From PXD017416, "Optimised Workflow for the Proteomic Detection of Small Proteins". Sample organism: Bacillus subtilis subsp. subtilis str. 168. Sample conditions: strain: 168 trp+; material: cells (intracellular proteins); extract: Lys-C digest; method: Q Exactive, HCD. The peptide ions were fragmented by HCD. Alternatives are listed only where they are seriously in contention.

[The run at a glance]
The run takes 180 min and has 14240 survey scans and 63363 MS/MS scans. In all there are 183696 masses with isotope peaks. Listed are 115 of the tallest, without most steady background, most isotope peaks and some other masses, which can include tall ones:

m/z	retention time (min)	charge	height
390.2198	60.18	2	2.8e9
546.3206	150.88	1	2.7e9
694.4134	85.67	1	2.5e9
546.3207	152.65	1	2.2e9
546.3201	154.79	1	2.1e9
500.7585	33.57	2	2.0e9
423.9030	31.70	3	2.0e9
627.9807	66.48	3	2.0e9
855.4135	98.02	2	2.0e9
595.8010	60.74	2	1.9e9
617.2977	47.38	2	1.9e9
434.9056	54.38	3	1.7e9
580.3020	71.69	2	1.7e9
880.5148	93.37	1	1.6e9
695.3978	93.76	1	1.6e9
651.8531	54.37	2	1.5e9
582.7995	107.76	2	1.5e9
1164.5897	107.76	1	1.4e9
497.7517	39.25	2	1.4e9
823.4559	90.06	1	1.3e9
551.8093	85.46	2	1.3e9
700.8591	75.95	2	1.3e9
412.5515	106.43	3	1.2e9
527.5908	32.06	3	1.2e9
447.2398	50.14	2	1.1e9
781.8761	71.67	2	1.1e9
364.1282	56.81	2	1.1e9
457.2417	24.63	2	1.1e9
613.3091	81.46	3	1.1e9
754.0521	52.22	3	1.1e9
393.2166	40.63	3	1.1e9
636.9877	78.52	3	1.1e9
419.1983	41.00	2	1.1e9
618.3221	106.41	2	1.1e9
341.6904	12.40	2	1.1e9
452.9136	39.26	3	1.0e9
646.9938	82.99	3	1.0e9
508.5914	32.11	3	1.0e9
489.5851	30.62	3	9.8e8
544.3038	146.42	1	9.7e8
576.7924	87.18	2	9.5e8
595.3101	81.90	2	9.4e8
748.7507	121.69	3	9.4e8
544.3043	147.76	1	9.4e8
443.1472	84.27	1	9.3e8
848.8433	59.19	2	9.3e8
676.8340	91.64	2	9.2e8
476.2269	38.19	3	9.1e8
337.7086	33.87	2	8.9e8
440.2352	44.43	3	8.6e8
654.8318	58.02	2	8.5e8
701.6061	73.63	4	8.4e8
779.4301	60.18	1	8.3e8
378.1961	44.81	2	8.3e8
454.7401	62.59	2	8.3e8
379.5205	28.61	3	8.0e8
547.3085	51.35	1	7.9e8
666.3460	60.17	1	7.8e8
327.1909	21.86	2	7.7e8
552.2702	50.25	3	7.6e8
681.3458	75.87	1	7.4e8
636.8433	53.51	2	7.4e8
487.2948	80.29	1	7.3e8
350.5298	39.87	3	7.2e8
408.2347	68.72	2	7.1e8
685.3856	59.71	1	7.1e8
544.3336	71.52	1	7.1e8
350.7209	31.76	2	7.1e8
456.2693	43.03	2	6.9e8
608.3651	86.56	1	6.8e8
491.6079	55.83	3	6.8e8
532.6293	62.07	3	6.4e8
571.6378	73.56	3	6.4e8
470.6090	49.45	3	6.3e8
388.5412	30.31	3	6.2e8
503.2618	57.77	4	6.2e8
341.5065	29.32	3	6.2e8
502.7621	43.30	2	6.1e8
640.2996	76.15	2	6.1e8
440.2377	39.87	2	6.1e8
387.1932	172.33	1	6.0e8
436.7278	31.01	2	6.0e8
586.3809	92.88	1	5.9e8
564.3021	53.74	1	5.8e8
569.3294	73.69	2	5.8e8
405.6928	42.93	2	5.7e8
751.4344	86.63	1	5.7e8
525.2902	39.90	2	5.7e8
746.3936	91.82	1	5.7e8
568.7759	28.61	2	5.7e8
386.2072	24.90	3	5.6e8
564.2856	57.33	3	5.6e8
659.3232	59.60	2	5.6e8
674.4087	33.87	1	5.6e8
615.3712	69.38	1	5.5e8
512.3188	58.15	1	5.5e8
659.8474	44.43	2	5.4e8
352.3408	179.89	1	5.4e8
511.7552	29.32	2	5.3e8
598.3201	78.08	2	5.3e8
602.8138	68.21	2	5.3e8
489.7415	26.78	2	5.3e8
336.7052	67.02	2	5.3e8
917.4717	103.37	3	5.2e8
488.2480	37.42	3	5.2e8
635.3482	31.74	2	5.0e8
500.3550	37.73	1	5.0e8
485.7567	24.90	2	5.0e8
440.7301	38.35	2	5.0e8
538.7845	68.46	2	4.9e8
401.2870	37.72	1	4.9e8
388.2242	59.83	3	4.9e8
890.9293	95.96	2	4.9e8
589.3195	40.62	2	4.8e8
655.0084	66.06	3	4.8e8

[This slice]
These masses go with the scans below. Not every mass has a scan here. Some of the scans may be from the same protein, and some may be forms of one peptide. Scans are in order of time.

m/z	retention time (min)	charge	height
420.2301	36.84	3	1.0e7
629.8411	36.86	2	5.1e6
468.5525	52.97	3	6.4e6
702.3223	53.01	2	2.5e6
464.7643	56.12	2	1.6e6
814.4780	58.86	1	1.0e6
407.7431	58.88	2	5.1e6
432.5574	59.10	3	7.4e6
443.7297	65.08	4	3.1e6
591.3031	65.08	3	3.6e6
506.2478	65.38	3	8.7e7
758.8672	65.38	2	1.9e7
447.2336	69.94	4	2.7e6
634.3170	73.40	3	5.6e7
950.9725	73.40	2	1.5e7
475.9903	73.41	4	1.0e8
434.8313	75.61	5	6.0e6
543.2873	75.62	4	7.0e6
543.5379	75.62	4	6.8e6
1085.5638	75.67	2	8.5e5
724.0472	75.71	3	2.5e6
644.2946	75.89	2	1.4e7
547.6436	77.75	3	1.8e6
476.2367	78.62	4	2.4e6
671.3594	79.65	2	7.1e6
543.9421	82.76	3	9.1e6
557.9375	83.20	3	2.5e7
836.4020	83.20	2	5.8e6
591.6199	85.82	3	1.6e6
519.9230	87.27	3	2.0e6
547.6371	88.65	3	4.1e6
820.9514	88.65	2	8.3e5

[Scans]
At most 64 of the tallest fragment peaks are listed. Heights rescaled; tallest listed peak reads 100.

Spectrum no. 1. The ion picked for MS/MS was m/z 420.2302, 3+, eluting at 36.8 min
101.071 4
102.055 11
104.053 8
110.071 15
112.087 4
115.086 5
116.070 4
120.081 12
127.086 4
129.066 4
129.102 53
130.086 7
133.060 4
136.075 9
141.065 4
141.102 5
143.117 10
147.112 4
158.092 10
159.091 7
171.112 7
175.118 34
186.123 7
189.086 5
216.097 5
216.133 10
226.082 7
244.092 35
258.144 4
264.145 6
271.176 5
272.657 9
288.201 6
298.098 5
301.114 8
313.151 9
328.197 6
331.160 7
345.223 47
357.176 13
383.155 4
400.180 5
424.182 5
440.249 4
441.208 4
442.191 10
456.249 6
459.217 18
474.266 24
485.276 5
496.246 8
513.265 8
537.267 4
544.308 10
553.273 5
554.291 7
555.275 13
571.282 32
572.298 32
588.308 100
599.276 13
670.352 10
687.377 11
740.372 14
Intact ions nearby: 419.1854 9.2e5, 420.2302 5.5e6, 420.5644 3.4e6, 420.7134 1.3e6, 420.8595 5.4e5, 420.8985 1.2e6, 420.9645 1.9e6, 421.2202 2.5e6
Sequences that fit:
1. SKDQLVNEGIR, 98%
Protein: Translation initiation factor IF-3 (infC, P55872)
Fragment ions:
y1: 175.118
y2: 288.201
y3: 345.223
y4: 474.266
y5: 588.308
y6: 687.377
b2: 216.133
b3: 331.160
b4: 459.217
b5: 572.298
y1-NH3: 158.092
y2-NH3: 271.176
y3-NH3: 328.197
y5-NH3: 571.282
y6-NH3: 670.352
y9-H2O^2: 513.265
b3-H2O: 313.151
b4-H2O: 441.208
b4-NH3: 442.191
b5-H2O: 554.291
b5-NH3: 555.275
a5: 544.308
internal GI-CO: 143.117
internal GI: 171.112
internal DQ-CO: 216.097
internal DQ: 244.092
internal NEG: 301.114
internal DQL: 357.176
internal VNEG: 400.180
imm(Q): 101.071
imm(E): 102.055
imm(R-NH3): 112.087

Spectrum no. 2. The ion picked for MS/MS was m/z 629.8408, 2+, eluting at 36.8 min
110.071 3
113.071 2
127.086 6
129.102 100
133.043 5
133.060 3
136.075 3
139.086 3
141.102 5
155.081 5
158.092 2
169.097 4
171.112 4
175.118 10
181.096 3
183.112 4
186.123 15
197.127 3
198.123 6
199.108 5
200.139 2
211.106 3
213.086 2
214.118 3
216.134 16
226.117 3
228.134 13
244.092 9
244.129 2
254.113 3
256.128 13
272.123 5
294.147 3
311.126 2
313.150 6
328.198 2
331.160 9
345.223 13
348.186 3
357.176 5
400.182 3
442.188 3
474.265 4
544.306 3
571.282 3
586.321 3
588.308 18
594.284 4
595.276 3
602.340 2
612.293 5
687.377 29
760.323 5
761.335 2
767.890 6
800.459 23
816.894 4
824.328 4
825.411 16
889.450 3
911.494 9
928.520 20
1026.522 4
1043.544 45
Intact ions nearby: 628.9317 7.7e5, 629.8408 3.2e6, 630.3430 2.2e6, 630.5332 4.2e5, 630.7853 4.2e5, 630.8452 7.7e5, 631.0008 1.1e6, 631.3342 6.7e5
The same neutral mass as scan 1, at another charge and at about the same time. The peaks in common include scan 1's b2, b3, y1, y3, y4, y5 and y6.
Sequences that fit:
1. SKDQLVNEGIR, 99%
Protein: Translation initiation factor IF-3 (infC, P55872)
Fragment ions:
y1: 175.118
y3: 345.223
y4: 474.265
y5: 588.308
y6: 687.377
y7: 800.459
y8: 928.520
y9: 1043.544
y10^2: 586.321
b2: 216.134
b3: 331.160
y1-NH3: 158.092
y3-NH3: 328.198
y5-NH3: 571.282
y8-NH3: 911.494
y9-NH3: 1026.522
b2-H2O: 198.123
b2-NH3: 199.108
b3-H2O: 313.150
b4-NH3: 442.188
internal GI: 171.112
internal VN-CO: 186.123
internal VN: 214.118
internal DQ: 244.092
internal KD: 244.129
internal DQL: 357.176
internal VNEG: 400.182

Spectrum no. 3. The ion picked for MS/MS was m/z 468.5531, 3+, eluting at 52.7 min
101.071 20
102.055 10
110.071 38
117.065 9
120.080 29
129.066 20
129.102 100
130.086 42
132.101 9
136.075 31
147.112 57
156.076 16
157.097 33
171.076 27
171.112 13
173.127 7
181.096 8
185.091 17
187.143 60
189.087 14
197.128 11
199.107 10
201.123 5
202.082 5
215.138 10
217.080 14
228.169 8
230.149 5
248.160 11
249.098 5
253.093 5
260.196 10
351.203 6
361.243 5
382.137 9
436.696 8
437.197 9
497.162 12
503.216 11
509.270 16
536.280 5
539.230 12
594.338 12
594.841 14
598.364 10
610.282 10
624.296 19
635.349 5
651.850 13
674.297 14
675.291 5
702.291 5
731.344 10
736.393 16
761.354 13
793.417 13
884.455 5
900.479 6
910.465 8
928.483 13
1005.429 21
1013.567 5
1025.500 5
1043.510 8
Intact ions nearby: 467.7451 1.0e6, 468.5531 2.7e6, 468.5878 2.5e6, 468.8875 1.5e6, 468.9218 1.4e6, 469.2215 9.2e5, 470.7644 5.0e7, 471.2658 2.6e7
Sequences that fit:
1. SPTIDEHDFNTK, 99%
Protein: Translation initiation factor IF-3 (infC, P55872)
Fragment ions:
y1: 147.112
y2: 248.160
y4: 509.270
y5: 624.296
y6: 761.354
y8: 1005.429
y8^2: 503.216
y10^2: 610.282
b2: 185.091
y1-H2O: 129.102
y1-NH3: 130.086
y2-H2O: 230.149
y7-H2O^2: 436.696
a2: 157.097
internal DEH: 382.137
internal DEHD: 497.162
imm(E): 102.055
imm(H): 110.071
imm(F): 120.080

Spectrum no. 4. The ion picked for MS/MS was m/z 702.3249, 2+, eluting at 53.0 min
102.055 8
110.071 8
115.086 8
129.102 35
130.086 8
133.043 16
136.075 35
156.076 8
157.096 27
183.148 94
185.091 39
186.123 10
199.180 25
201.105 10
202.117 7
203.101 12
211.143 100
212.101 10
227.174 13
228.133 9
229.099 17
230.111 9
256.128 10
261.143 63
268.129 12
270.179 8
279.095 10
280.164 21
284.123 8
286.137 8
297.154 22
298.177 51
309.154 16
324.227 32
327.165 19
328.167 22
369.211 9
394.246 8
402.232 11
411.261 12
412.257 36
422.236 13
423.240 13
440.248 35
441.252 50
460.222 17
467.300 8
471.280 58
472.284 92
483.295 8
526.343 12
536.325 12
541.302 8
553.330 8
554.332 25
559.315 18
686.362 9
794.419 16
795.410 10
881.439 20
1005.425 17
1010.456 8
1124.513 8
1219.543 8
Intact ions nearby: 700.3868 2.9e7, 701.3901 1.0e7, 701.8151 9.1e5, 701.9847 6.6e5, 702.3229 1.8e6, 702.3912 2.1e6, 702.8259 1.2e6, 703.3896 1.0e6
Sequences that fit:
1. SPTIDEHDFNTK, 30%
Protein: Translation initiation factor IF-3 (infC, P55872), if the peptide is right
Fragment ions:
y8: 1005.425
y10: 1219.543
b2: 185.091
b3: 286.137
y1-H2O: 129.102
y1-NH3: 130.086
b3-H2O: 268.129
a2: 157.096
imm(E): 102.055
imm(H): 110.071

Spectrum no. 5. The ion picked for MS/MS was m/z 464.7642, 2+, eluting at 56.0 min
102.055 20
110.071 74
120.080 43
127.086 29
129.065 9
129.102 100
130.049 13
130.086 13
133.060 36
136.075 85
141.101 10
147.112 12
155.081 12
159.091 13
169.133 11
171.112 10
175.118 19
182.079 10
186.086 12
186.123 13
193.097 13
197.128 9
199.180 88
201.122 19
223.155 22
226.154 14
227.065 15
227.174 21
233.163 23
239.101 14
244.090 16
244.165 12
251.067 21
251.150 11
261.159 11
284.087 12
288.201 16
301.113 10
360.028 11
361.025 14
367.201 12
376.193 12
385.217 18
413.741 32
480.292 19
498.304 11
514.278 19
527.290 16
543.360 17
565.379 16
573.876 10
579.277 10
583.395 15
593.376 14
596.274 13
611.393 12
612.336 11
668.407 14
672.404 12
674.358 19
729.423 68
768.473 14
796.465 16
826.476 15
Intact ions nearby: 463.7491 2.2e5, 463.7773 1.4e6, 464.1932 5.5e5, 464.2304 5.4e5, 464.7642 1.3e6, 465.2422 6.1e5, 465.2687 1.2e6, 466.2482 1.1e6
Sequences that fit:
1. EVRLIGQN, 98%
Protein: Translation initiation factor IF-3 (infC, P55872)
Fragment ions:
y1: 133.060
b3: 385.217
b4: 498.304
b5: 611.393
b6: 668.407
b7: 796.465
y2-NH3: 244.090
y3-NH3: 301.113
y5-NH3: 527.290
b4-H2O: 480.292
b5-H2O: 593.376
a1: 102.055
a2: 201.122
a5: 583.395
a7: 768.473

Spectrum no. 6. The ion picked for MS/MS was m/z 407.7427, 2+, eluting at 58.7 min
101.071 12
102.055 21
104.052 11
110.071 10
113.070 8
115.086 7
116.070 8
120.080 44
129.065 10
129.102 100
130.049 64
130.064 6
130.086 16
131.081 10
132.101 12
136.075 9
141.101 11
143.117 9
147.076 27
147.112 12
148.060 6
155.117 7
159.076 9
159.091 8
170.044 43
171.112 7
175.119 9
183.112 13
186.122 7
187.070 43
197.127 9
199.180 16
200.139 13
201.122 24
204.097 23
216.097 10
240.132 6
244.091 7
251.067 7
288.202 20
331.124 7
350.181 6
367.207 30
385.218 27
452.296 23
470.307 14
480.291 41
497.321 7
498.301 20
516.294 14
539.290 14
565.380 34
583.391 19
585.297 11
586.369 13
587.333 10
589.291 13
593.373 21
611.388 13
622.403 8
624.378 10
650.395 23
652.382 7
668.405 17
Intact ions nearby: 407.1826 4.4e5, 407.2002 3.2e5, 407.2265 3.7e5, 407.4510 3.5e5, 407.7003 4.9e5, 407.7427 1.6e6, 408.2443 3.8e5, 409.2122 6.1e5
Compared with scan 5, this peptide measures about 114.04 Da lighter. Recurring here: scan 5's b3, b4, b5 and b6.
Sequences that fit:
1. EVRLIGQ, 95%
Protein: Translation initiation factor IF-3 (infC, P55872)
Fragment ions:
y1: 147.076
y2: 204.097
y5: 586.369
b3: 385.218
b4: 498.301
b5: 611.388
b6: 668.405
y1-H2O: 129.065
y1-NH3: 130.049
y2-NH3: 187.070
b3-H2O: 367.207
b4-H2O: 480.291
b5-H2O: 593.373
b6-H2O: 650.395
a1: 102.055
a2: 201.122
a4: 470.307
a5: 583.391
imm(Q): 101.071

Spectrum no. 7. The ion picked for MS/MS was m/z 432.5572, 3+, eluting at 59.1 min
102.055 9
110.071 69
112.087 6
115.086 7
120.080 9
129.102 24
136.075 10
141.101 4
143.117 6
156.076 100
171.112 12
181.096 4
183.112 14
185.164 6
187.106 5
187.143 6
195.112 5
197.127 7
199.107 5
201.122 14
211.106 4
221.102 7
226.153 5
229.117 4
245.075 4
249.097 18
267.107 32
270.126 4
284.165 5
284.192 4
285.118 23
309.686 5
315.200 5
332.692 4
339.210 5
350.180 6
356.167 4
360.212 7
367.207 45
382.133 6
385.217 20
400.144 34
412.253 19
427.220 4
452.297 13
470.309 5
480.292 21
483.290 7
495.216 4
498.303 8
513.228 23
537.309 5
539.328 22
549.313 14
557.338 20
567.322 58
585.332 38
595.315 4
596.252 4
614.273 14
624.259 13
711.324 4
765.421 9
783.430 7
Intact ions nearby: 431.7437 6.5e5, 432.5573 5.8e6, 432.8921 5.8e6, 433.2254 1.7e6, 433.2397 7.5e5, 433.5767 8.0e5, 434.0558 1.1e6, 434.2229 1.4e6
Sequences that fit:
1. EVRLSPTIDEH, 99%
Protein: Translation initiation factor IF-3 (infC, P55872)
Fragment ions:
y1: 156.076
y2: 285.118
y3: 400.144
y4: 513.228
y5: 614.273
y6: 711.324
y6^2: 356.167
b2: 229.117
b3: 385.217
b4: 498.303
b5: 585.332
b7: 783.430
y2-H2O: 267.107
y3-H2O: 382.133
y4-H2O: 495.216
b2-H2O: 211.106
b3-H2O: 367.207
b4-H2O: 480.292
b5-H2O: 567.322
b5-H2O^2: 284.165
b6-H2O^2: 332.692
b7-H2O: 765.421
a1: 102.055
a2: 201.122
a4: 470.309
a5: 557.338
internal PT-CO: 171.112
internal PT-H2O: 181.096
internal PT: 199.107
internal DE: 245.075
internal PTID: 427.220
imm(H): 110.071
imm(R-NH3): 112.087

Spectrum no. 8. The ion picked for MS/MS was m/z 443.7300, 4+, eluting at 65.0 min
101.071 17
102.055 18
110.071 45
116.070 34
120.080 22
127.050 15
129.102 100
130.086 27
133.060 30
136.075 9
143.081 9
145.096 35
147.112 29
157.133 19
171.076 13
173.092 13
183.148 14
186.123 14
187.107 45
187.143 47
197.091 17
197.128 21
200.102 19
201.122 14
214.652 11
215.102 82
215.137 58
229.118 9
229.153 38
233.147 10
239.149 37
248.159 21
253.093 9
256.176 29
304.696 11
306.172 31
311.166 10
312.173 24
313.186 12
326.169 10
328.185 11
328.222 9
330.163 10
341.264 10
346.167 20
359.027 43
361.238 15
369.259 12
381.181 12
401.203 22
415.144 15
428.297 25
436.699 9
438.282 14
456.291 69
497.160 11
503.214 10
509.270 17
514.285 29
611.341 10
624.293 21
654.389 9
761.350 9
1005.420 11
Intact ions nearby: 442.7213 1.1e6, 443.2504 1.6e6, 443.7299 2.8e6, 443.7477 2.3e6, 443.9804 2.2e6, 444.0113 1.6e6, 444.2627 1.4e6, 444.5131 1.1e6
Against scan 3, this peptide measures about 368.25 Da heavier. Shared peaks include that scan's y1, y2, y4, y5, y6, y8 and y8^2.
Sequences that fit:
1. VRLSPTIDEHDFNTK, 99%
Protein: Translation initiation factor IF-3 (infC, P55872)
Fragment ions:
y1: 147.112
y2: 248.159
y4: 509.270
y5: 624.293
y6: 761.350
y6^2: 381.181
y8: 1005.420
y8^2: 503.214
b2: 256.176
b3: 369.259
b4: 456.291
b6: 654.389
y1-H2O: 129.102
y1-NH3: 130.086
y2-NH3^2: 116.070
y3-NH3^2: 173.092
y7-H2O^2: 436.699
b2-NH3: 239.149
b2-NH3^2: 120.080
b4-H2O: 438.282
a3: 341.264
a4: 428.297
internal TID: 330.163
internal DEHD: 497.160
imm(E): 102.055
imm(H): 110.071

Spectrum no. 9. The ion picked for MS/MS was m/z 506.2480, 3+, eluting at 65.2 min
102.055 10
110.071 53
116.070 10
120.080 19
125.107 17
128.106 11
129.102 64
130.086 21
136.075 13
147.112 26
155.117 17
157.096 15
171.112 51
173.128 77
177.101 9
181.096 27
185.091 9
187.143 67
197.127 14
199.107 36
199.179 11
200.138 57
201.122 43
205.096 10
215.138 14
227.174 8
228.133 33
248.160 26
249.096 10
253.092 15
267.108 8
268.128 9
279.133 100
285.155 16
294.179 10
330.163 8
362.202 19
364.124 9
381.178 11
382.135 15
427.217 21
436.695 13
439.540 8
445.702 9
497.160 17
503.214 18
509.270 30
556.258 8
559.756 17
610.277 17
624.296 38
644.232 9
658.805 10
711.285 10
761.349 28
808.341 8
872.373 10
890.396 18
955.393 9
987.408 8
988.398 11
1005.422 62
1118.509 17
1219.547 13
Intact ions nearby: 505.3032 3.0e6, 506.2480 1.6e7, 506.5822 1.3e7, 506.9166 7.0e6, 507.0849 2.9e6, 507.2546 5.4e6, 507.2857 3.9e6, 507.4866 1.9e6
Against scan 3, this peptide measures about 113.08 Da heavier. The peaks in common include that scan's y1, y2, y4, y5, y6, y8, y8^2 and y10^2.
Sequences that fit:
1. LSPTIDEHDFNTK, 99%
Protein: Translation initiation factor IF-3 (infC, P55872)
Fragment ions:
y1: 147.112
y2: 248.160
y3: 362.202
y4: 509.270
y5: 624.296
y6: 761.349
y6^2: 381.178
y7: 890.396
y7^2: 445.702
y8: 1005.422
y8^2: 503.214
y9: 1118.509
y9^2: 559.756
y10: 1219.547
y10^2: 610.277
y11^2: 658.805
y11^3: 439.540
b2: 201.122
y1-H2O: 129.102
y1-NH3: 130.086
y2-NH3^2: 116.070
y7-H2O^2: 436.695
y8-H2O: 987.408
y8-NH3: 988.398
a2: 173.128
internal SP-CO: 157.096
internal PT-CO: 171.112
internal PT-H2O: 181.096
internal SP: 185.091
internal TI-CO: 187.143
internal TI-H2O: 197.127
internal PT: 199.107
internal TI: 215.138
internal EH-H2O: 249.096
internal HD: 253.092
internal EH: 267.108
internal TID: 330.163
internal DEH-H2O: 364.124
internal DEH: 382.135
internal PTID: 427.217
internal DEHD: 497.160
internal PTIDE: 556.258
imm(E): 102.055
imm(H): 110.071
imm(F): 120.080

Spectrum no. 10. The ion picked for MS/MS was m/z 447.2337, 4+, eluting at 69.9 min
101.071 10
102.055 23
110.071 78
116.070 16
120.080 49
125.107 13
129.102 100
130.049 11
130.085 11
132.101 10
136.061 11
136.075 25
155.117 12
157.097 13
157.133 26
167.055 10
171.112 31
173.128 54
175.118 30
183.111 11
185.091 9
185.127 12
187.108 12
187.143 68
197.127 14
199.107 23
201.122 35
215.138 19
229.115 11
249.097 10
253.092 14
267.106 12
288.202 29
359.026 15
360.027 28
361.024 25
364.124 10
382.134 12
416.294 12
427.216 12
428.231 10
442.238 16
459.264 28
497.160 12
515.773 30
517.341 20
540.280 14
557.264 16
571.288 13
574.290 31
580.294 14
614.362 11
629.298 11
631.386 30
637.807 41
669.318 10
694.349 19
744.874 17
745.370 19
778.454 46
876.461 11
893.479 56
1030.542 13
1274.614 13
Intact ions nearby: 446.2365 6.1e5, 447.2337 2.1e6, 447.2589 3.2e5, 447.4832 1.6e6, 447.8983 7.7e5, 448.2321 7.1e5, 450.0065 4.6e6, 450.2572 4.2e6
Against scan 9, the neutral mass is about 269.18 Da heavier. Shared peaks include that scan's b2. Shifted by that mass: scan 9's y1 to 416.294 (y3 here), y2 to 517.341 (y4 here), y3 to 631.386 (y5 here), y4 to 778.454 (y6 here), y5 to 893.479 (y7 here).
Sequences that fit:
1. LSPTIDEHDFNTKLR, 99%
Protein: Translation initiation factor IF-3 (infC, P55872)
Fragment ions:
y1: 175.118
y2: 288.202
y3: 416.294
y4: 517.341
y5: 631.386
y6: 778.454
y7: 893.479
y8: 1030.542
y8^2: 515.773
y9^2: 580.294
y10: 1274.614
y10^2: 637.807
y11^2: 694.349
y12^2: 744.874
b2: 201.122
y5-NH3: 614.362
y7-NH3: 876.461
y9-H2O^2: 571.288
y10-NH3^2: 629.298
b2-H2O: 183.111
a2: 173.128
internal SP-CO: 157.097
internal PT-CO: 171.112
internal SP: 185.091
internal TI-CO: 187.143
internal TI-H2O: 197.127
internal PT: 199.107
internal TI: 215.138
internal ID: 229.115
internal EH-H2O: 249.097
internal HD: 253.092
internal EH: 267.106
internal DEH-H2O: 364.124
internal DEH: 382.134
internal PTID: 427.216
internal DEHD: 497.160
imm(E): 102.055
imm(H): 110.071
imm(F): 120.080
y12^2 13C: 745.370

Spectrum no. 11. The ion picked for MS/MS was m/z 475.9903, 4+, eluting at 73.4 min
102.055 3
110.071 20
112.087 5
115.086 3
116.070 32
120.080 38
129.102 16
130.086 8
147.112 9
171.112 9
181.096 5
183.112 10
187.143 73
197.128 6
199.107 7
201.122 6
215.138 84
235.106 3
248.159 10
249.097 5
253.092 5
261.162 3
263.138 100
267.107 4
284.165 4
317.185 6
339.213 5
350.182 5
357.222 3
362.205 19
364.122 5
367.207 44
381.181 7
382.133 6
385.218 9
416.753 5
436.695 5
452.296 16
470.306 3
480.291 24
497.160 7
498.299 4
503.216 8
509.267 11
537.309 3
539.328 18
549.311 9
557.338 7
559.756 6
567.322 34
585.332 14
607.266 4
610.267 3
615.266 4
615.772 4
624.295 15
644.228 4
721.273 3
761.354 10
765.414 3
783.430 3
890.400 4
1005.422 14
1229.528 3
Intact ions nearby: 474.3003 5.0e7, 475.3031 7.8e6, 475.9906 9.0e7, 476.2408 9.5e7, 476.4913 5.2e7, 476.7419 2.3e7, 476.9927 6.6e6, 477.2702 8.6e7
Against scan 8, this peptide measures about 129.04 Da heavier. The peaks in common include that scan's y1, y2, y4, y5, y6, y6^2, y8 and y8^2. Moved by the same mass: that scan's b2 to 385.218 (b3 here), b3 to 498.299 (b4 here), b4 to 585.332 (b5 here), b6 to 783.430 (b7 here).
Sequences that fit:
1. EVRLSPTIDEHDFNTK, 99%
Protein: Translation initiation factor IF-3 (infC, P55872)
Fragment ions:
y1: 147.112
y2: 248.159
y3: 362.205
y4: 509.267
y5: 624.295
y6: 761.354
y6^2: 381.181
y7: 890.400
y8: 1005.422
y8^2: 503.216
y9^2: 559.756
b3: 385.218
b4: 498.299
b5: 585.332
b7: 783.430
y1-H2O: 129.102
y1-NH3: 130.086
y2-NH3^2: 116.070
y5-NH3: 607.266
y7-H2O^2: 436.695
b3-H2O: 367.207
b4-H2O: 480.291
b5-H2O: 567.322
b5-H2O^2: 284.165
b7-H2O: 765.414
a1: 102.055
a2: 201.122
a3: 357.222
a4: 470.306
a5: 557.338
internal PT-CO: 171.112
internal PT-H2O: 181.096
internal TI-CO: 187.143
internal TI-H2O: 197.128
internal PT: 199.107
internal TI: 215.138
internal EH-H2O: 249.097
internal HD: 253.092
internal EH: 267.107
internal DEH-H2O: 364.122
internal DEH: 382.133
internal DEHD: 497.160
imm(H): 110.071
imm(R-NH3): 112.087
imm(F): 120.080

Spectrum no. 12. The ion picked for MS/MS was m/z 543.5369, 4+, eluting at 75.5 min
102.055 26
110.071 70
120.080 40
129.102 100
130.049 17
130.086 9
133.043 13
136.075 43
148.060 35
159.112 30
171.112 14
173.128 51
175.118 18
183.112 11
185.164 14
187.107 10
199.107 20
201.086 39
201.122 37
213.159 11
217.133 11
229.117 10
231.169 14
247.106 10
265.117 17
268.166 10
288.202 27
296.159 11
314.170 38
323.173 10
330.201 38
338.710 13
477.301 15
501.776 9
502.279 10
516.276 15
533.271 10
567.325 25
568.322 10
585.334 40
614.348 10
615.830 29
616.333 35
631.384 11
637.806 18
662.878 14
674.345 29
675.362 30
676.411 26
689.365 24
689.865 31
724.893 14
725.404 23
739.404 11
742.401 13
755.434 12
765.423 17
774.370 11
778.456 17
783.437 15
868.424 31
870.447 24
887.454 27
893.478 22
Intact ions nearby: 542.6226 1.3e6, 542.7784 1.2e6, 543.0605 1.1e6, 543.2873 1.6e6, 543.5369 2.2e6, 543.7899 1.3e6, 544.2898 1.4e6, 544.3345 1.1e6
Sequences that fit:
1. EVRLSPTIDEHDFNTKLR as its M+1 isotope, 99%
Protein: Translation initiation factor IF-3 (infC, P55872)
Fragment ions:
y1: 175.118
y2: 288.202
y5: 631.384
y6: 778.456
y7: 893.478
y10^2: 637.806
b2: 229.117
b5: 585.334
b7: 783.437
b5-H2O: 567.325
b7-H2O: 765.423
a1: 102.055
a2: 201.122
a7: 755.434
imm(H): 110.071
imm(F): 120.080

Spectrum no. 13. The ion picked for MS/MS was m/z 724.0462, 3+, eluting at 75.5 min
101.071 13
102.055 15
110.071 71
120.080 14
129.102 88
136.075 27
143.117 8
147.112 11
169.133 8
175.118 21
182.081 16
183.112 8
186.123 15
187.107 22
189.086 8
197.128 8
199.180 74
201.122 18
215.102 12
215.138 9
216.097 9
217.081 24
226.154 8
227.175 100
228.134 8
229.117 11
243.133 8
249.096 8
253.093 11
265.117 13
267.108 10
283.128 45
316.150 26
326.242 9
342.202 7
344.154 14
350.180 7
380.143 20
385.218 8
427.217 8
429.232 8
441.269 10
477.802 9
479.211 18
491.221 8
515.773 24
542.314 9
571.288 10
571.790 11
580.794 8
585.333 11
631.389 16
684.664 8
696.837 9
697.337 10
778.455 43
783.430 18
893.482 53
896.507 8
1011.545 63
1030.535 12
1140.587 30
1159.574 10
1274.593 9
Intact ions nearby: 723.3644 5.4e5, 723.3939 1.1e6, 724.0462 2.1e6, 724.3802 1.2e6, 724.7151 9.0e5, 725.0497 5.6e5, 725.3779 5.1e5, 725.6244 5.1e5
Relative to scan 11, the neutral mass is about 269.18 Da heavier. Recurring here: that scan's b3, b5 and b7. Shifted by that mass, divided by the ion's charge: that scan's y3 to 631.389 (y5 here), y4 to 778.455 (y6 here), y5 to 893.482 (y7 here), y6 to 1030.535 (y8 here), y6^2 to 515.773 (y8^2 here).
Sequences that fit:
1. EVRLSPTIDEHDFNTKLR, 99%
Protein: Translation initiation factor IF-3 (infC, P55872)
Fragment ions:
y1: 175.118
y5: 631.389
y6: 778.455
y7: 893.482
y8: 1030.535
y8^2: 515.773
y9: 1159.574
y10: 1274.593
b2: 229.117
b3: 385.218
b5: 585.333
b7: 783.430
b8: 896.507
b9: 1011.545
b10: 1140.587
b12^2: 696.837
y9-H2O^2: 571.288
a1: 102.055
a2: 201.122
internal PTID: 427.217
imm(H): 110.071
imm(F): 120.080
y9-H2O^2 13C: 571.790
b12^2 13C: 697.337

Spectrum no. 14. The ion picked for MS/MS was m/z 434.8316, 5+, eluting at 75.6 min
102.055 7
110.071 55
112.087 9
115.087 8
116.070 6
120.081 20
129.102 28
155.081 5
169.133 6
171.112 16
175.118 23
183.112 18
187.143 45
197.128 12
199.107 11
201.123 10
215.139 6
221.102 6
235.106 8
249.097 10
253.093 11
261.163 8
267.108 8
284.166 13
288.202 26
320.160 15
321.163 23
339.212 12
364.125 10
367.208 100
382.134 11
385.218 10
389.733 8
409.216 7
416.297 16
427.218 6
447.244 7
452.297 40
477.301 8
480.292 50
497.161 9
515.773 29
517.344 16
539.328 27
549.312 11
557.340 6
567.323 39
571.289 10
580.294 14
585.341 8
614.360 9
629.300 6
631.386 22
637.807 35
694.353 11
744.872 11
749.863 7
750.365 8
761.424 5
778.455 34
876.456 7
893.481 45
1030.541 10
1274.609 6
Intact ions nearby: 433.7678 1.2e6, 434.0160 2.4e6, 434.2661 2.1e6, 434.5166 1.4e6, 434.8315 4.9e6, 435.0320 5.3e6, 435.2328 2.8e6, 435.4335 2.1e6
The same neutral mass as scan 13, at another charge and at about the same time. Recurring here: that scan's b3, y1, y5, y6, y7, y8, y8^2 and y10.
Sequences that fit:
1. EVRLSPTIDEHDFNTKLR, 99%
Protein: Translation initiation factor IF-3 (infC, P55872)
Fragment ions:
y1: 175.118
y2: 288.202
y3: 416.297
y4: 517.344
y5: 631.386
y6: 778.455
y6^2: 389.733
y7: 893.481
y7^2: 447.244
y8: 1030.541
y8^2: 515.773
y9^2: 580.294
y10: 1274.609
y10^2: 637.807
y11^2: 694.353
y12^2: 744.872
b3: 385.218
y5-NH3: 614.360
y6-NH3: 761.424
y7-NH3: 876.456
y9-H2O^2: 571.289
y10-NH3^2: 629.300
b3-H2O: 367.208
b4-H2O: 480.292
b5-H2O: 567.323
b5-H2O^2: 284.166
a1: 102.055
a2: 201.123
internal PT-CO: 171.112
internal TI-CO: 187.143
internal TI-H2O: 197.128
internal PT: 199.107
internal TI: 215.139
internal EH-H2O: 249.097
internal HD: 253.093
internal EH: 267.108
internal DEH-H2O: 364.125
internal DEH: 382.134
internal PTID: 427.218
internal DEHD: 497.161
imm(H): 110.071
imm(R-NH3): 112.087
imm(F): 120.081

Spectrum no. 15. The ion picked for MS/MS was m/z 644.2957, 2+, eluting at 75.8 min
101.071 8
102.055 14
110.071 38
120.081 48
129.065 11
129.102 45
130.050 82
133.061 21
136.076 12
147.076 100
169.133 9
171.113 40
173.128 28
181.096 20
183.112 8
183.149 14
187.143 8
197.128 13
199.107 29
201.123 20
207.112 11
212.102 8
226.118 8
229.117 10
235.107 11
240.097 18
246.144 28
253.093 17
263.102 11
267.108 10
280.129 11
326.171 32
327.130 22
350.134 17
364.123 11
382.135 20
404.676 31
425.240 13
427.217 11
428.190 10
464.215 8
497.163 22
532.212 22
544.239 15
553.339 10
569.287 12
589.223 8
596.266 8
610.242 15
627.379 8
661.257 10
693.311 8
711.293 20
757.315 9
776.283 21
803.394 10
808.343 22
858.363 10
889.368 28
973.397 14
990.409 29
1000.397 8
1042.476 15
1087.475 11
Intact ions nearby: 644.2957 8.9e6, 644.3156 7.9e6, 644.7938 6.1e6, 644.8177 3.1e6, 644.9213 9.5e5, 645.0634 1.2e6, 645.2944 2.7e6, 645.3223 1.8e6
Relative to scan 9, the neutral mass is about 229.15 Da lighter. Recurring here: that scan's b2. Moved by the same mass: that scan's y3 to 133.061 (y1 here), y4 to 280.129 (y2 here), y6 to 532.212 (y4 here), y7 to 661.257 (y5 here), y8 to 776.283 (y6 here).
Sequences that fit:
1. LSPTIDEHDFN, 99%
Protein: Translation initiation factor IF-3 (infC, P55872)
Fragment ions:
y1: 133.061
y2: 280.129
y4: 532.212
y5: 661.257
y6: 776.283
y7: 889.368
y8: 990.409
y9: 1087.475
y9^2: 544.239
b2: 201.123
y2-NH3: 263.102
y8-NH3: 973.397
b2-H2O: 183.112
a2: 173.128
internal DEH-H2O: 364.123
internal DEH: 382.135
internal PTID: 427.217
internal DEHD: 497.163
imm(E): 102.055
imm(H): 110.071
imm(F): 120.081

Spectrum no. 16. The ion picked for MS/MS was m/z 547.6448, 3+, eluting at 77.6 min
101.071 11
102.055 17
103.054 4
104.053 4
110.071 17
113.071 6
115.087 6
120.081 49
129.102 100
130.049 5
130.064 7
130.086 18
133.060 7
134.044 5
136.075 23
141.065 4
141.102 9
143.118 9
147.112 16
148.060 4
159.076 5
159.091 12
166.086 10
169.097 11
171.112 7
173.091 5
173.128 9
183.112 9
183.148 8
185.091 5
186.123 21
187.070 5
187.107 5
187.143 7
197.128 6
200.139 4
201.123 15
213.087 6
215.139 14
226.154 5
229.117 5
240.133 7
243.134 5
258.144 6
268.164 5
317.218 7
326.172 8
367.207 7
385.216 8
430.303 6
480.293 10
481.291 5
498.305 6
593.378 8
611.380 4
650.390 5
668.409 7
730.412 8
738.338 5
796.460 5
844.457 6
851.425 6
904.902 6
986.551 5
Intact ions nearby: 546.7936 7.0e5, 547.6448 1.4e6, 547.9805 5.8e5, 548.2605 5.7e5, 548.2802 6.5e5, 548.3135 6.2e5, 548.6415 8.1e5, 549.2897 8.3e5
Sequences that fit:
1. EVRLIGQNGDQLGIK as its M+1 isotope, 99%
Protein: Translation initiation factor IF-3 (infC, P55872)
Fragment ions:
y1: 147.112
y3: 317.218
y4: 430.303
y7: 730.412
y8: 844.457
b2: 229.117
b3: 385.216
b4: 498.305
b5: 611.380
b6: 668.409
b7: 796.460
y1-H2O: 129.102
y1-NH3: 130.086
b3-H2O: 367.207
b4-H2O: 480.293
b5-H2O: 593.378
b6-H2O: 650.390
a1: 102.055
a2: 201.123
imm(Q): 101.071

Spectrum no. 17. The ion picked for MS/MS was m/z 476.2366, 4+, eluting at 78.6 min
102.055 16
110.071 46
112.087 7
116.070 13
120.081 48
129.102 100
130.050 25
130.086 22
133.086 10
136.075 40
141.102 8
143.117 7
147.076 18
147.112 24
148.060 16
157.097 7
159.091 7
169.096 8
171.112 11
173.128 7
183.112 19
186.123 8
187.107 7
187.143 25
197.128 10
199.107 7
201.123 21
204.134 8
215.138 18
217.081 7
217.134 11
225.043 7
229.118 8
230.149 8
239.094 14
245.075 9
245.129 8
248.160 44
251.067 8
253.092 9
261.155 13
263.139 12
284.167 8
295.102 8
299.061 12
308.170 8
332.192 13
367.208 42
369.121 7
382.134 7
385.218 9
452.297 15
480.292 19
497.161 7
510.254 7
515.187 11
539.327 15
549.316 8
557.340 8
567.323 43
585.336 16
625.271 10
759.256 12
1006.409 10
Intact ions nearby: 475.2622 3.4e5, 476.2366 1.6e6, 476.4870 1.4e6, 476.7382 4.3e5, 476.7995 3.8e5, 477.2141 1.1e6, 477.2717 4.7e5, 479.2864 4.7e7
Relative to scan 11, this peptide measures about 0.99 Da heavier. Recurring here: that scan's b3, b5, y1 and y2. Moved by the same mass: that scan's y4 to 510.254, y8 to 1006.409.
Sequences that fit:
1. EVRLSPTIDEHDFN[+0.9840]TK, 98%
Protein: Translation initiation factor IF-3 (infC, P55872)
Fragment ions:
y1: 147.112
y2: 248.160
y4: 510.254
y8: 1006.409
b2: 229.118
b3: 385.218
b5: 585.336
y1-H2O: 129.102
y1-NH3: 130.086
y2-H2O: 230.149
y2-NH3^2: 116.070
b3-H2O: 367.208
b4-H2O: 480.292
b5-H2O: 567.323
b5-H2O^2: 284.167
a1: 102.055
a2: 201.123
a5: 557.340
internal PT-CO: 171.112
internal TI-CO: 187.143
internal TI-H2O: 197.128
internal PT: 199.107
internal TI: 215.138
internal N[+0.9840]T: 217.081
internal DE: 245.075
internal HD: 253.092
internal DEH: 382.134
internal DEHD: 497.161
internal HDFN[+0.9840]: 515.187
imm(H): 110.071
imm(R-NH3): 112.087
imm(F): 120.081

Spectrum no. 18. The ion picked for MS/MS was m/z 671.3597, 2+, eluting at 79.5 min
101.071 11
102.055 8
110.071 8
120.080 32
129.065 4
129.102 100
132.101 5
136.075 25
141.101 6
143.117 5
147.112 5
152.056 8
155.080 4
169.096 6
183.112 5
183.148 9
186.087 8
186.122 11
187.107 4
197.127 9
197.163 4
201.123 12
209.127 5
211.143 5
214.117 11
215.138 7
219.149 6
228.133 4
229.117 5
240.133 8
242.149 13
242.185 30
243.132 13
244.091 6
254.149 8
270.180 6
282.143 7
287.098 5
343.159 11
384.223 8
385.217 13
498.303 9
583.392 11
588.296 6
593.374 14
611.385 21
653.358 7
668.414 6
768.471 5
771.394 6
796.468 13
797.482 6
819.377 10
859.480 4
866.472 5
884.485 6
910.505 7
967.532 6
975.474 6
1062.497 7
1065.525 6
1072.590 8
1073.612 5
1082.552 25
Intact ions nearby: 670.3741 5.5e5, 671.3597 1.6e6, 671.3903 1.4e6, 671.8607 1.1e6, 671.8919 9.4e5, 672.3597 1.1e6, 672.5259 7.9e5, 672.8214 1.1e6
Relative to scan 5, this peptide measures about 413.19 Da heavier. Recurring here: scan 5's b3, b4, b5, b6 and b7.
Sequences that fit:
1. EVRLIGQNGDQL, 99%
Protein: Translation initiation factor IF-3 (infC, P55872)
Fragment ions:
y1: 132.101
b2: 229.117
b3: 385.217
b4: 498.303
b5: 611.385
b6: 668.414
b7: 796.468
b8: 910.505
b9: 967.532
b10: 1082.552
y2-H2O: 242.149
y2-NH3: 243.132
b5-H2O: 593.374
b10-NH3: 1065.525
a1: 102.055
a2: 201.123
a5: 583.392
a7: 768.471
internal NGD: 287.098
imm(Q): 101.071

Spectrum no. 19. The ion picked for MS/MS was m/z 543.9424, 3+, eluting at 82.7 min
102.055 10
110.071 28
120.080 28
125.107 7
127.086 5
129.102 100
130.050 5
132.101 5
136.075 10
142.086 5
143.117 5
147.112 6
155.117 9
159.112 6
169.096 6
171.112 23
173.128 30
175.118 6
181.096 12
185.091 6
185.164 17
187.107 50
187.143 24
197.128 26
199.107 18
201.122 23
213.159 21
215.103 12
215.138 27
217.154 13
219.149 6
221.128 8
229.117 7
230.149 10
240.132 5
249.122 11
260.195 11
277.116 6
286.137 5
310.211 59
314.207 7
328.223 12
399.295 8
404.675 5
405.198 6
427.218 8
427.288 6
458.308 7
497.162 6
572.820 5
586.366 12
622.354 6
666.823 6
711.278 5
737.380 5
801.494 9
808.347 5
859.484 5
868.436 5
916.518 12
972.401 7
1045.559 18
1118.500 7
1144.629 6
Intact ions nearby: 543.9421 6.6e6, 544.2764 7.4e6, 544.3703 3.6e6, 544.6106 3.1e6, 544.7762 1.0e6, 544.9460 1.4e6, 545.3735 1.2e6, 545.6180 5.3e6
Against scan 9, this peptide measures about 113.08 Da heavier. The peaks in common include that scan's b2. Moved by the same mass, divided by the ion's charge: that scan's y1 to 260.195 (y2 here), y4 to 622.354 (y5 here), y5 to 737.380 (y6 here), y8 to 1118.500 (y9 here), y10^2 to 666.823 (y11^2 here).
Sequences that fit:
1. LSPTIDEHDFNTKL, 90%
Protein: Translation initiation factor IF-3 (infC, P55872)
Fragment ions:
y1: 132.101
y2: 260.195
y5: 622.354
y6: 737.380
y9: 1118.500
y11^2: 666.823
b2: 201.122
a2: 173.128
imm(E): 102.055
imm(H): 110.071
imm(F): 120.080

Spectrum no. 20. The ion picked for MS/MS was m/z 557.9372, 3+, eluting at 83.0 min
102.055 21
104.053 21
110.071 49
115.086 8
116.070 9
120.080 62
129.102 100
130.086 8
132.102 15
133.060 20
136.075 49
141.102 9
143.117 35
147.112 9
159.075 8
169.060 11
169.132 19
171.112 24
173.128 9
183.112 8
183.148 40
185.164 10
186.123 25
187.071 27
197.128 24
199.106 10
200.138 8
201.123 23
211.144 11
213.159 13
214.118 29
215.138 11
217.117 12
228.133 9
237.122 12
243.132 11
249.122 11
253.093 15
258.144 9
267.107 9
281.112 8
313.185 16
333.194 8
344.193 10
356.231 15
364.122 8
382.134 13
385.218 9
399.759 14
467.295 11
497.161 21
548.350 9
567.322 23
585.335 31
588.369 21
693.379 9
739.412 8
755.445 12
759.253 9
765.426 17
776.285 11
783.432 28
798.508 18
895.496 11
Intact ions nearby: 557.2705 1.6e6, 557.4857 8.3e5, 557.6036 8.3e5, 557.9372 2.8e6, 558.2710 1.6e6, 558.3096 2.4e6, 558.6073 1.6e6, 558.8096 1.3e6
Relative to scan 11, this peptide measures about 229.14 Da lighter. The peaks in common include that scan's b3, b5 and b7. Moved by the same mass: that scan's y3 to 133.060 (y1 here), y8 to 776.285 (y6 here).
Sequences that fit:
1. EVRLSPTIDEHDFN, 85%
Protein: Translation initiation factor IF-3 (infC, P55872)
Fragment ions:
y1: 133.060
y6: 776.285
b3: 385.218
b5: 585.335
b7: 783.432
y6-NH3: 759.253
b5-H2O: 567.322
b7-H2O: 765.426
a1: 102.055
a2: 201.123
internal DEH-H2O: 364.122
internal DEH: 382.134
internal DEHD: 497.161
imm(H): 110.071
imm(F): 120.080

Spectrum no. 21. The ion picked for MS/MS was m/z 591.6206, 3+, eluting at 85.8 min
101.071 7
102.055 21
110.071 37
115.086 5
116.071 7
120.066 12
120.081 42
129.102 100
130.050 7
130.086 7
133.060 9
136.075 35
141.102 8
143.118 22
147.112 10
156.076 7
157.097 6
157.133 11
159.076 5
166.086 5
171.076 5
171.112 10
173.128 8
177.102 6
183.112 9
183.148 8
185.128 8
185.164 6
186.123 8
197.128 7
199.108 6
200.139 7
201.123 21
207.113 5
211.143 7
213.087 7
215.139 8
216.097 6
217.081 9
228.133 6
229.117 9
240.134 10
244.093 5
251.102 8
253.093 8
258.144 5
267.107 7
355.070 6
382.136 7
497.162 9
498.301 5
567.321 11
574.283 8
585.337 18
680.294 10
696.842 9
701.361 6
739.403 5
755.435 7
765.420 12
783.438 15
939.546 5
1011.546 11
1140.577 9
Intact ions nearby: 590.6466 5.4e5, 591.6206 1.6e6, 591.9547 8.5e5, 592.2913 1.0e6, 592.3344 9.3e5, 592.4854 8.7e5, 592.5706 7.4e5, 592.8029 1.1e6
Against scan 11, this peptide measures about 128.09 Da lighter. Recurring here: that scan's b4, b5 and b7. Shifted by that mass: that scan's y2 to 120.066 (y1 here).
Sequences that fit:
1. EVRLSPTIDEHDFNT, 99%
Protein: Translation initiation factor IF-3 (infC, P55872)
Fragment ions:
y1: 120.066
b2: 229.117
b4: 498.301
b5: 585.337
b7: 783.438
b9: 1011.546
b10: 1140.577
b12^2: 696.842
y2-H2O: 216.097
y2-NH3: 217.081
b5-H2O: 567.321
b7-H2O: 765.420
a1: 102.055
a2: 201.123
internal DEH: 382.136
internal DEHD: 497.162
imm(H): 110.071
imm(F): 120.081

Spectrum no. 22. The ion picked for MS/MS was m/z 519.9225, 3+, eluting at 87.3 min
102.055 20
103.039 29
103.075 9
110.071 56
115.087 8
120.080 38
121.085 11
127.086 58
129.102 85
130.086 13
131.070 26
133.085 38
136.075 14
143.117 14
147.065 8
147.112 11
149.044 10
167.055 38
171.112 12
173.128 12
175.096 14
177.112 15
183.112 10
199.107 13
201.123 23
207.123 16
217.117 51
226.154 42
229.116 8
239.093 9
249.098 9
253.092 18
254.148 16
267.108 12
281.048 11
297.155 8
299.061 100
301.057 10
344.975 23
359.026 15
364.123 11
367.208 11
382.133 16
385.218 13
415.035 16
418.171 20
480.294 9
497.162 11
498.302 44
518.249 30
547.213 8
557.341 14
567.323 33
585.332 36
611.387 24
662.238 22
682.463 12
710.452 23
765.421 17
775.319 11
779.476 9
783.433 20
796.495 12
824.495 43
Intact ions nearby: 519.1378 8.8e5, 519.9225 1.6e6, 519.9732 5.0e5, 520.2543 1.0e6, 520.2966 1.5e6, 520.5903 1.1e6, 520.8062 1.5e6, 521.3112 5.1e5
Against scan 20, the neutral mass is about 114.04 Da lighter. The peaks in common include scan 20's b3, b5 and b7. Shifted by that mass: scan 20's y6 to 662.238 (y5 here).
Sequences that fit:
1. EVRLSPTIDEHDF, 99%
Protein: Translation initiation factor IF-3 (infC, P55872)
Fragment ions:
y3: 418.171
y4: 547.213
y5: 662.238
y6: 775.319
b2: 229.116
b3: 385.218
b4: 498.302
b5: 585.332
b7: 783.433
b3-H2O: 367.208
b4-H2O: 480.294
b5-H2O: 567.323
b7-H2O: 765.421
a1: 102.055
a2: 201.123
a5: 557.341
internal DEH-H2O: 364.123
internal DEH: 382.133
internal DEHD: 497.162
imm(H): 110.071
imm(F): 120.080

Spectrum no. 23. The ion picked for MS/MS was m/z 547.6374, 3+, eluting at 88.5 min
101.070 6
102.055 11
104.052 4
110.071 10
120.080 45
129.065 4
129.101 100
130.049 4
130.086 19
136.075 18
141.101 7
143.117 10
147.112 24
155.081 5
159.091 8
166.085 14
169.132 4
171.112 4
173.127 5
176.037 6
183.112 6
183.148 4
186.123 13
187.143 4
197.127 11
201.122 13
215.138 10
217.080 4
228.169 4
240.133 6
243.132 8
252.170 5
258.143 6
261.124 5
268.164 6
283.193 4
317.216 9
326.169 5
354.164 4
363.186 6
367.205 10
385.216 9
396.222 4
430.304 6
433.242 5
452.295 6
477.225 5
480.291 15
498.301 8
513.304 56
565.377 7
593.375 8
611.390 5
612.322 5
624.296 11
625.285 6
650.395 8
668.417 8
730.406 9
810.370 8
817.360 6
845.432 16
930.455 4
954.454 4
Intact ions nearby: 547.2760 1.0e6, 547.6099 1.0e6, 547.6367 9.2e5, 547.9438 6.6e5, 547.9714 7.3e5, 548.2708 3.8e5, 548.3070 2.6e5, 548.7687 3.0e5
Relative to scan 18, the neutral mass is about 299.19 Da heavier. Shared peaks include that scan's b3, b4 and b5.
Sequences that fit:
1. EVRLIGQN[+0.9840]GDQLGIK, 90%
Protein: Translation initiation factor IF-3 (infC, P55872)
Fragment ions:
y1: 147.112
y3: 317.216
y4: 430.304
y7: 730.406
y8: 845.432
b3: 385.216
b4: 498.301
b5: 611.390
y1-H2O: 129.101
y1-NH3: 130.086
b3-H2O: 367.205
b4-H2O: 480.291
b5-H2O: 593.375
b6-H2O: 650.395
a1: 102.055
a2: 201.122
imm(Q): 101.070

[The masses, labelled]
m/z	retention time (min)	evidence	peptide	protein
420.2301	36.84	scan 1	SKDQLVNEGIR	infC
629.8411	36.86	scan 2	SKDQLVNEGIR	infC
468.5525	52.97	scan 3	SPTIDEHDFNTK	infC
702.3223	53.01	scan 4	SPTIDEHDFNTK (only a guess)	infC, if the peptide is right
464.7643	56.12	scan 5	EVRLIGQN	infC
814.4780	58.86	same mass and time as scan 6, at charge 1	EVRLIGQ	infC
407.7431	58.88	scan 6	EVRLIGQ	infC
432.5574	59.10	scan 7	EVRLSPTIDEH	infC
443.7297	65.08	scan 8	VRLSPTIDEHDFNTK	infC
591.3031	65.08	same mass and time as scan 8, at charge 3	VRLSPTIDEHDFNTK	infC
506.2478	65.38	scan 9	LSPTIDEHDFNTK	infC
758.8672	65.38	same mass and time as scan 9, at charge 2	LSPTIDEHDFNTK	infC
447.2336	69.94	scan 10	LSPTIDEHDFNTKLR	infC
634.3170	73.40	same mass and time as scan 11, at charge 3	EVRLSPTIDEHDFNTK	infC
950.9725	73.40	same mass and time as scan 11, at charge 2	EVRLSPTIDEHDFNTK	infC
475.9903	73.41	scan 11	EVRLSPTIDEHDFNTK	infC
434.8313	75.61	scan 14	EVRLSPTIDEHDFNTKLR	infC
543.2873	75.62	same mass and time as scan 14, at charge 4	EVRLSPTIDEHDFNTKLR	infC
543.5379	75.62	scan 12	EVRLSPTIDEHDFNTKLR as its M+1 isotope	infC
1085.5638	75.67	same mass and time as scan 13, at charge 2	EVRLSPTIDEHDFNTKLR	infC
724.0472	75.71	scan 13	EVRLSPTIDEHDFNTKLR	infC
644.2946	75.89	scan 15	LSPTIDEHDFN	infC
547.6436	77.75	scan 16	EVRLIGQNGDQLGIK as its M+1 isotope	infC
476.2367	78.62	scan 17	EVRLSPTIDEHDFN[+0.9840]TK	infC
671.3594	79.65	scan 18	EVRLIGQNGDQL	infC
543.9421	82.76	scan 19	LSPTIDEHDFNTKL	infC
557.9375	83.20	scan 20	EVRLSPTIDEHDFN	infC
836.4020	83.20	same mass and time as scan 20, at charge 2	EVRLSPTIDEHDFN	infC
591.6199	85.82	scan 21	EVRLSPTIDEHDFNT	infC
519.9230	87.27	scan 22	EVRLSPTIDEHDF	infC
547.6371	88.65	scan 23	EVRLIGQN[+0.9840]GDQLGIK	infC
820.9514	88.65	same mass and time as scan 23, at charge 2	EVRLIGQN[+0.9840]GDQLGIK	infC

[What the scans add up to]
- Scans 1, 2, 3, 5, 6, 7, 8, 9, 10, 11, 12, 13, 14, 15, 16, 17, 18, 19, 20, 21, 22 and 23: 17 peptides of Translation initiation factor IF-3 (infC, P55872). These scans cover residues 3-13, 16-30 and 88-105 of its 173 residues. Scan 4 may belong here too.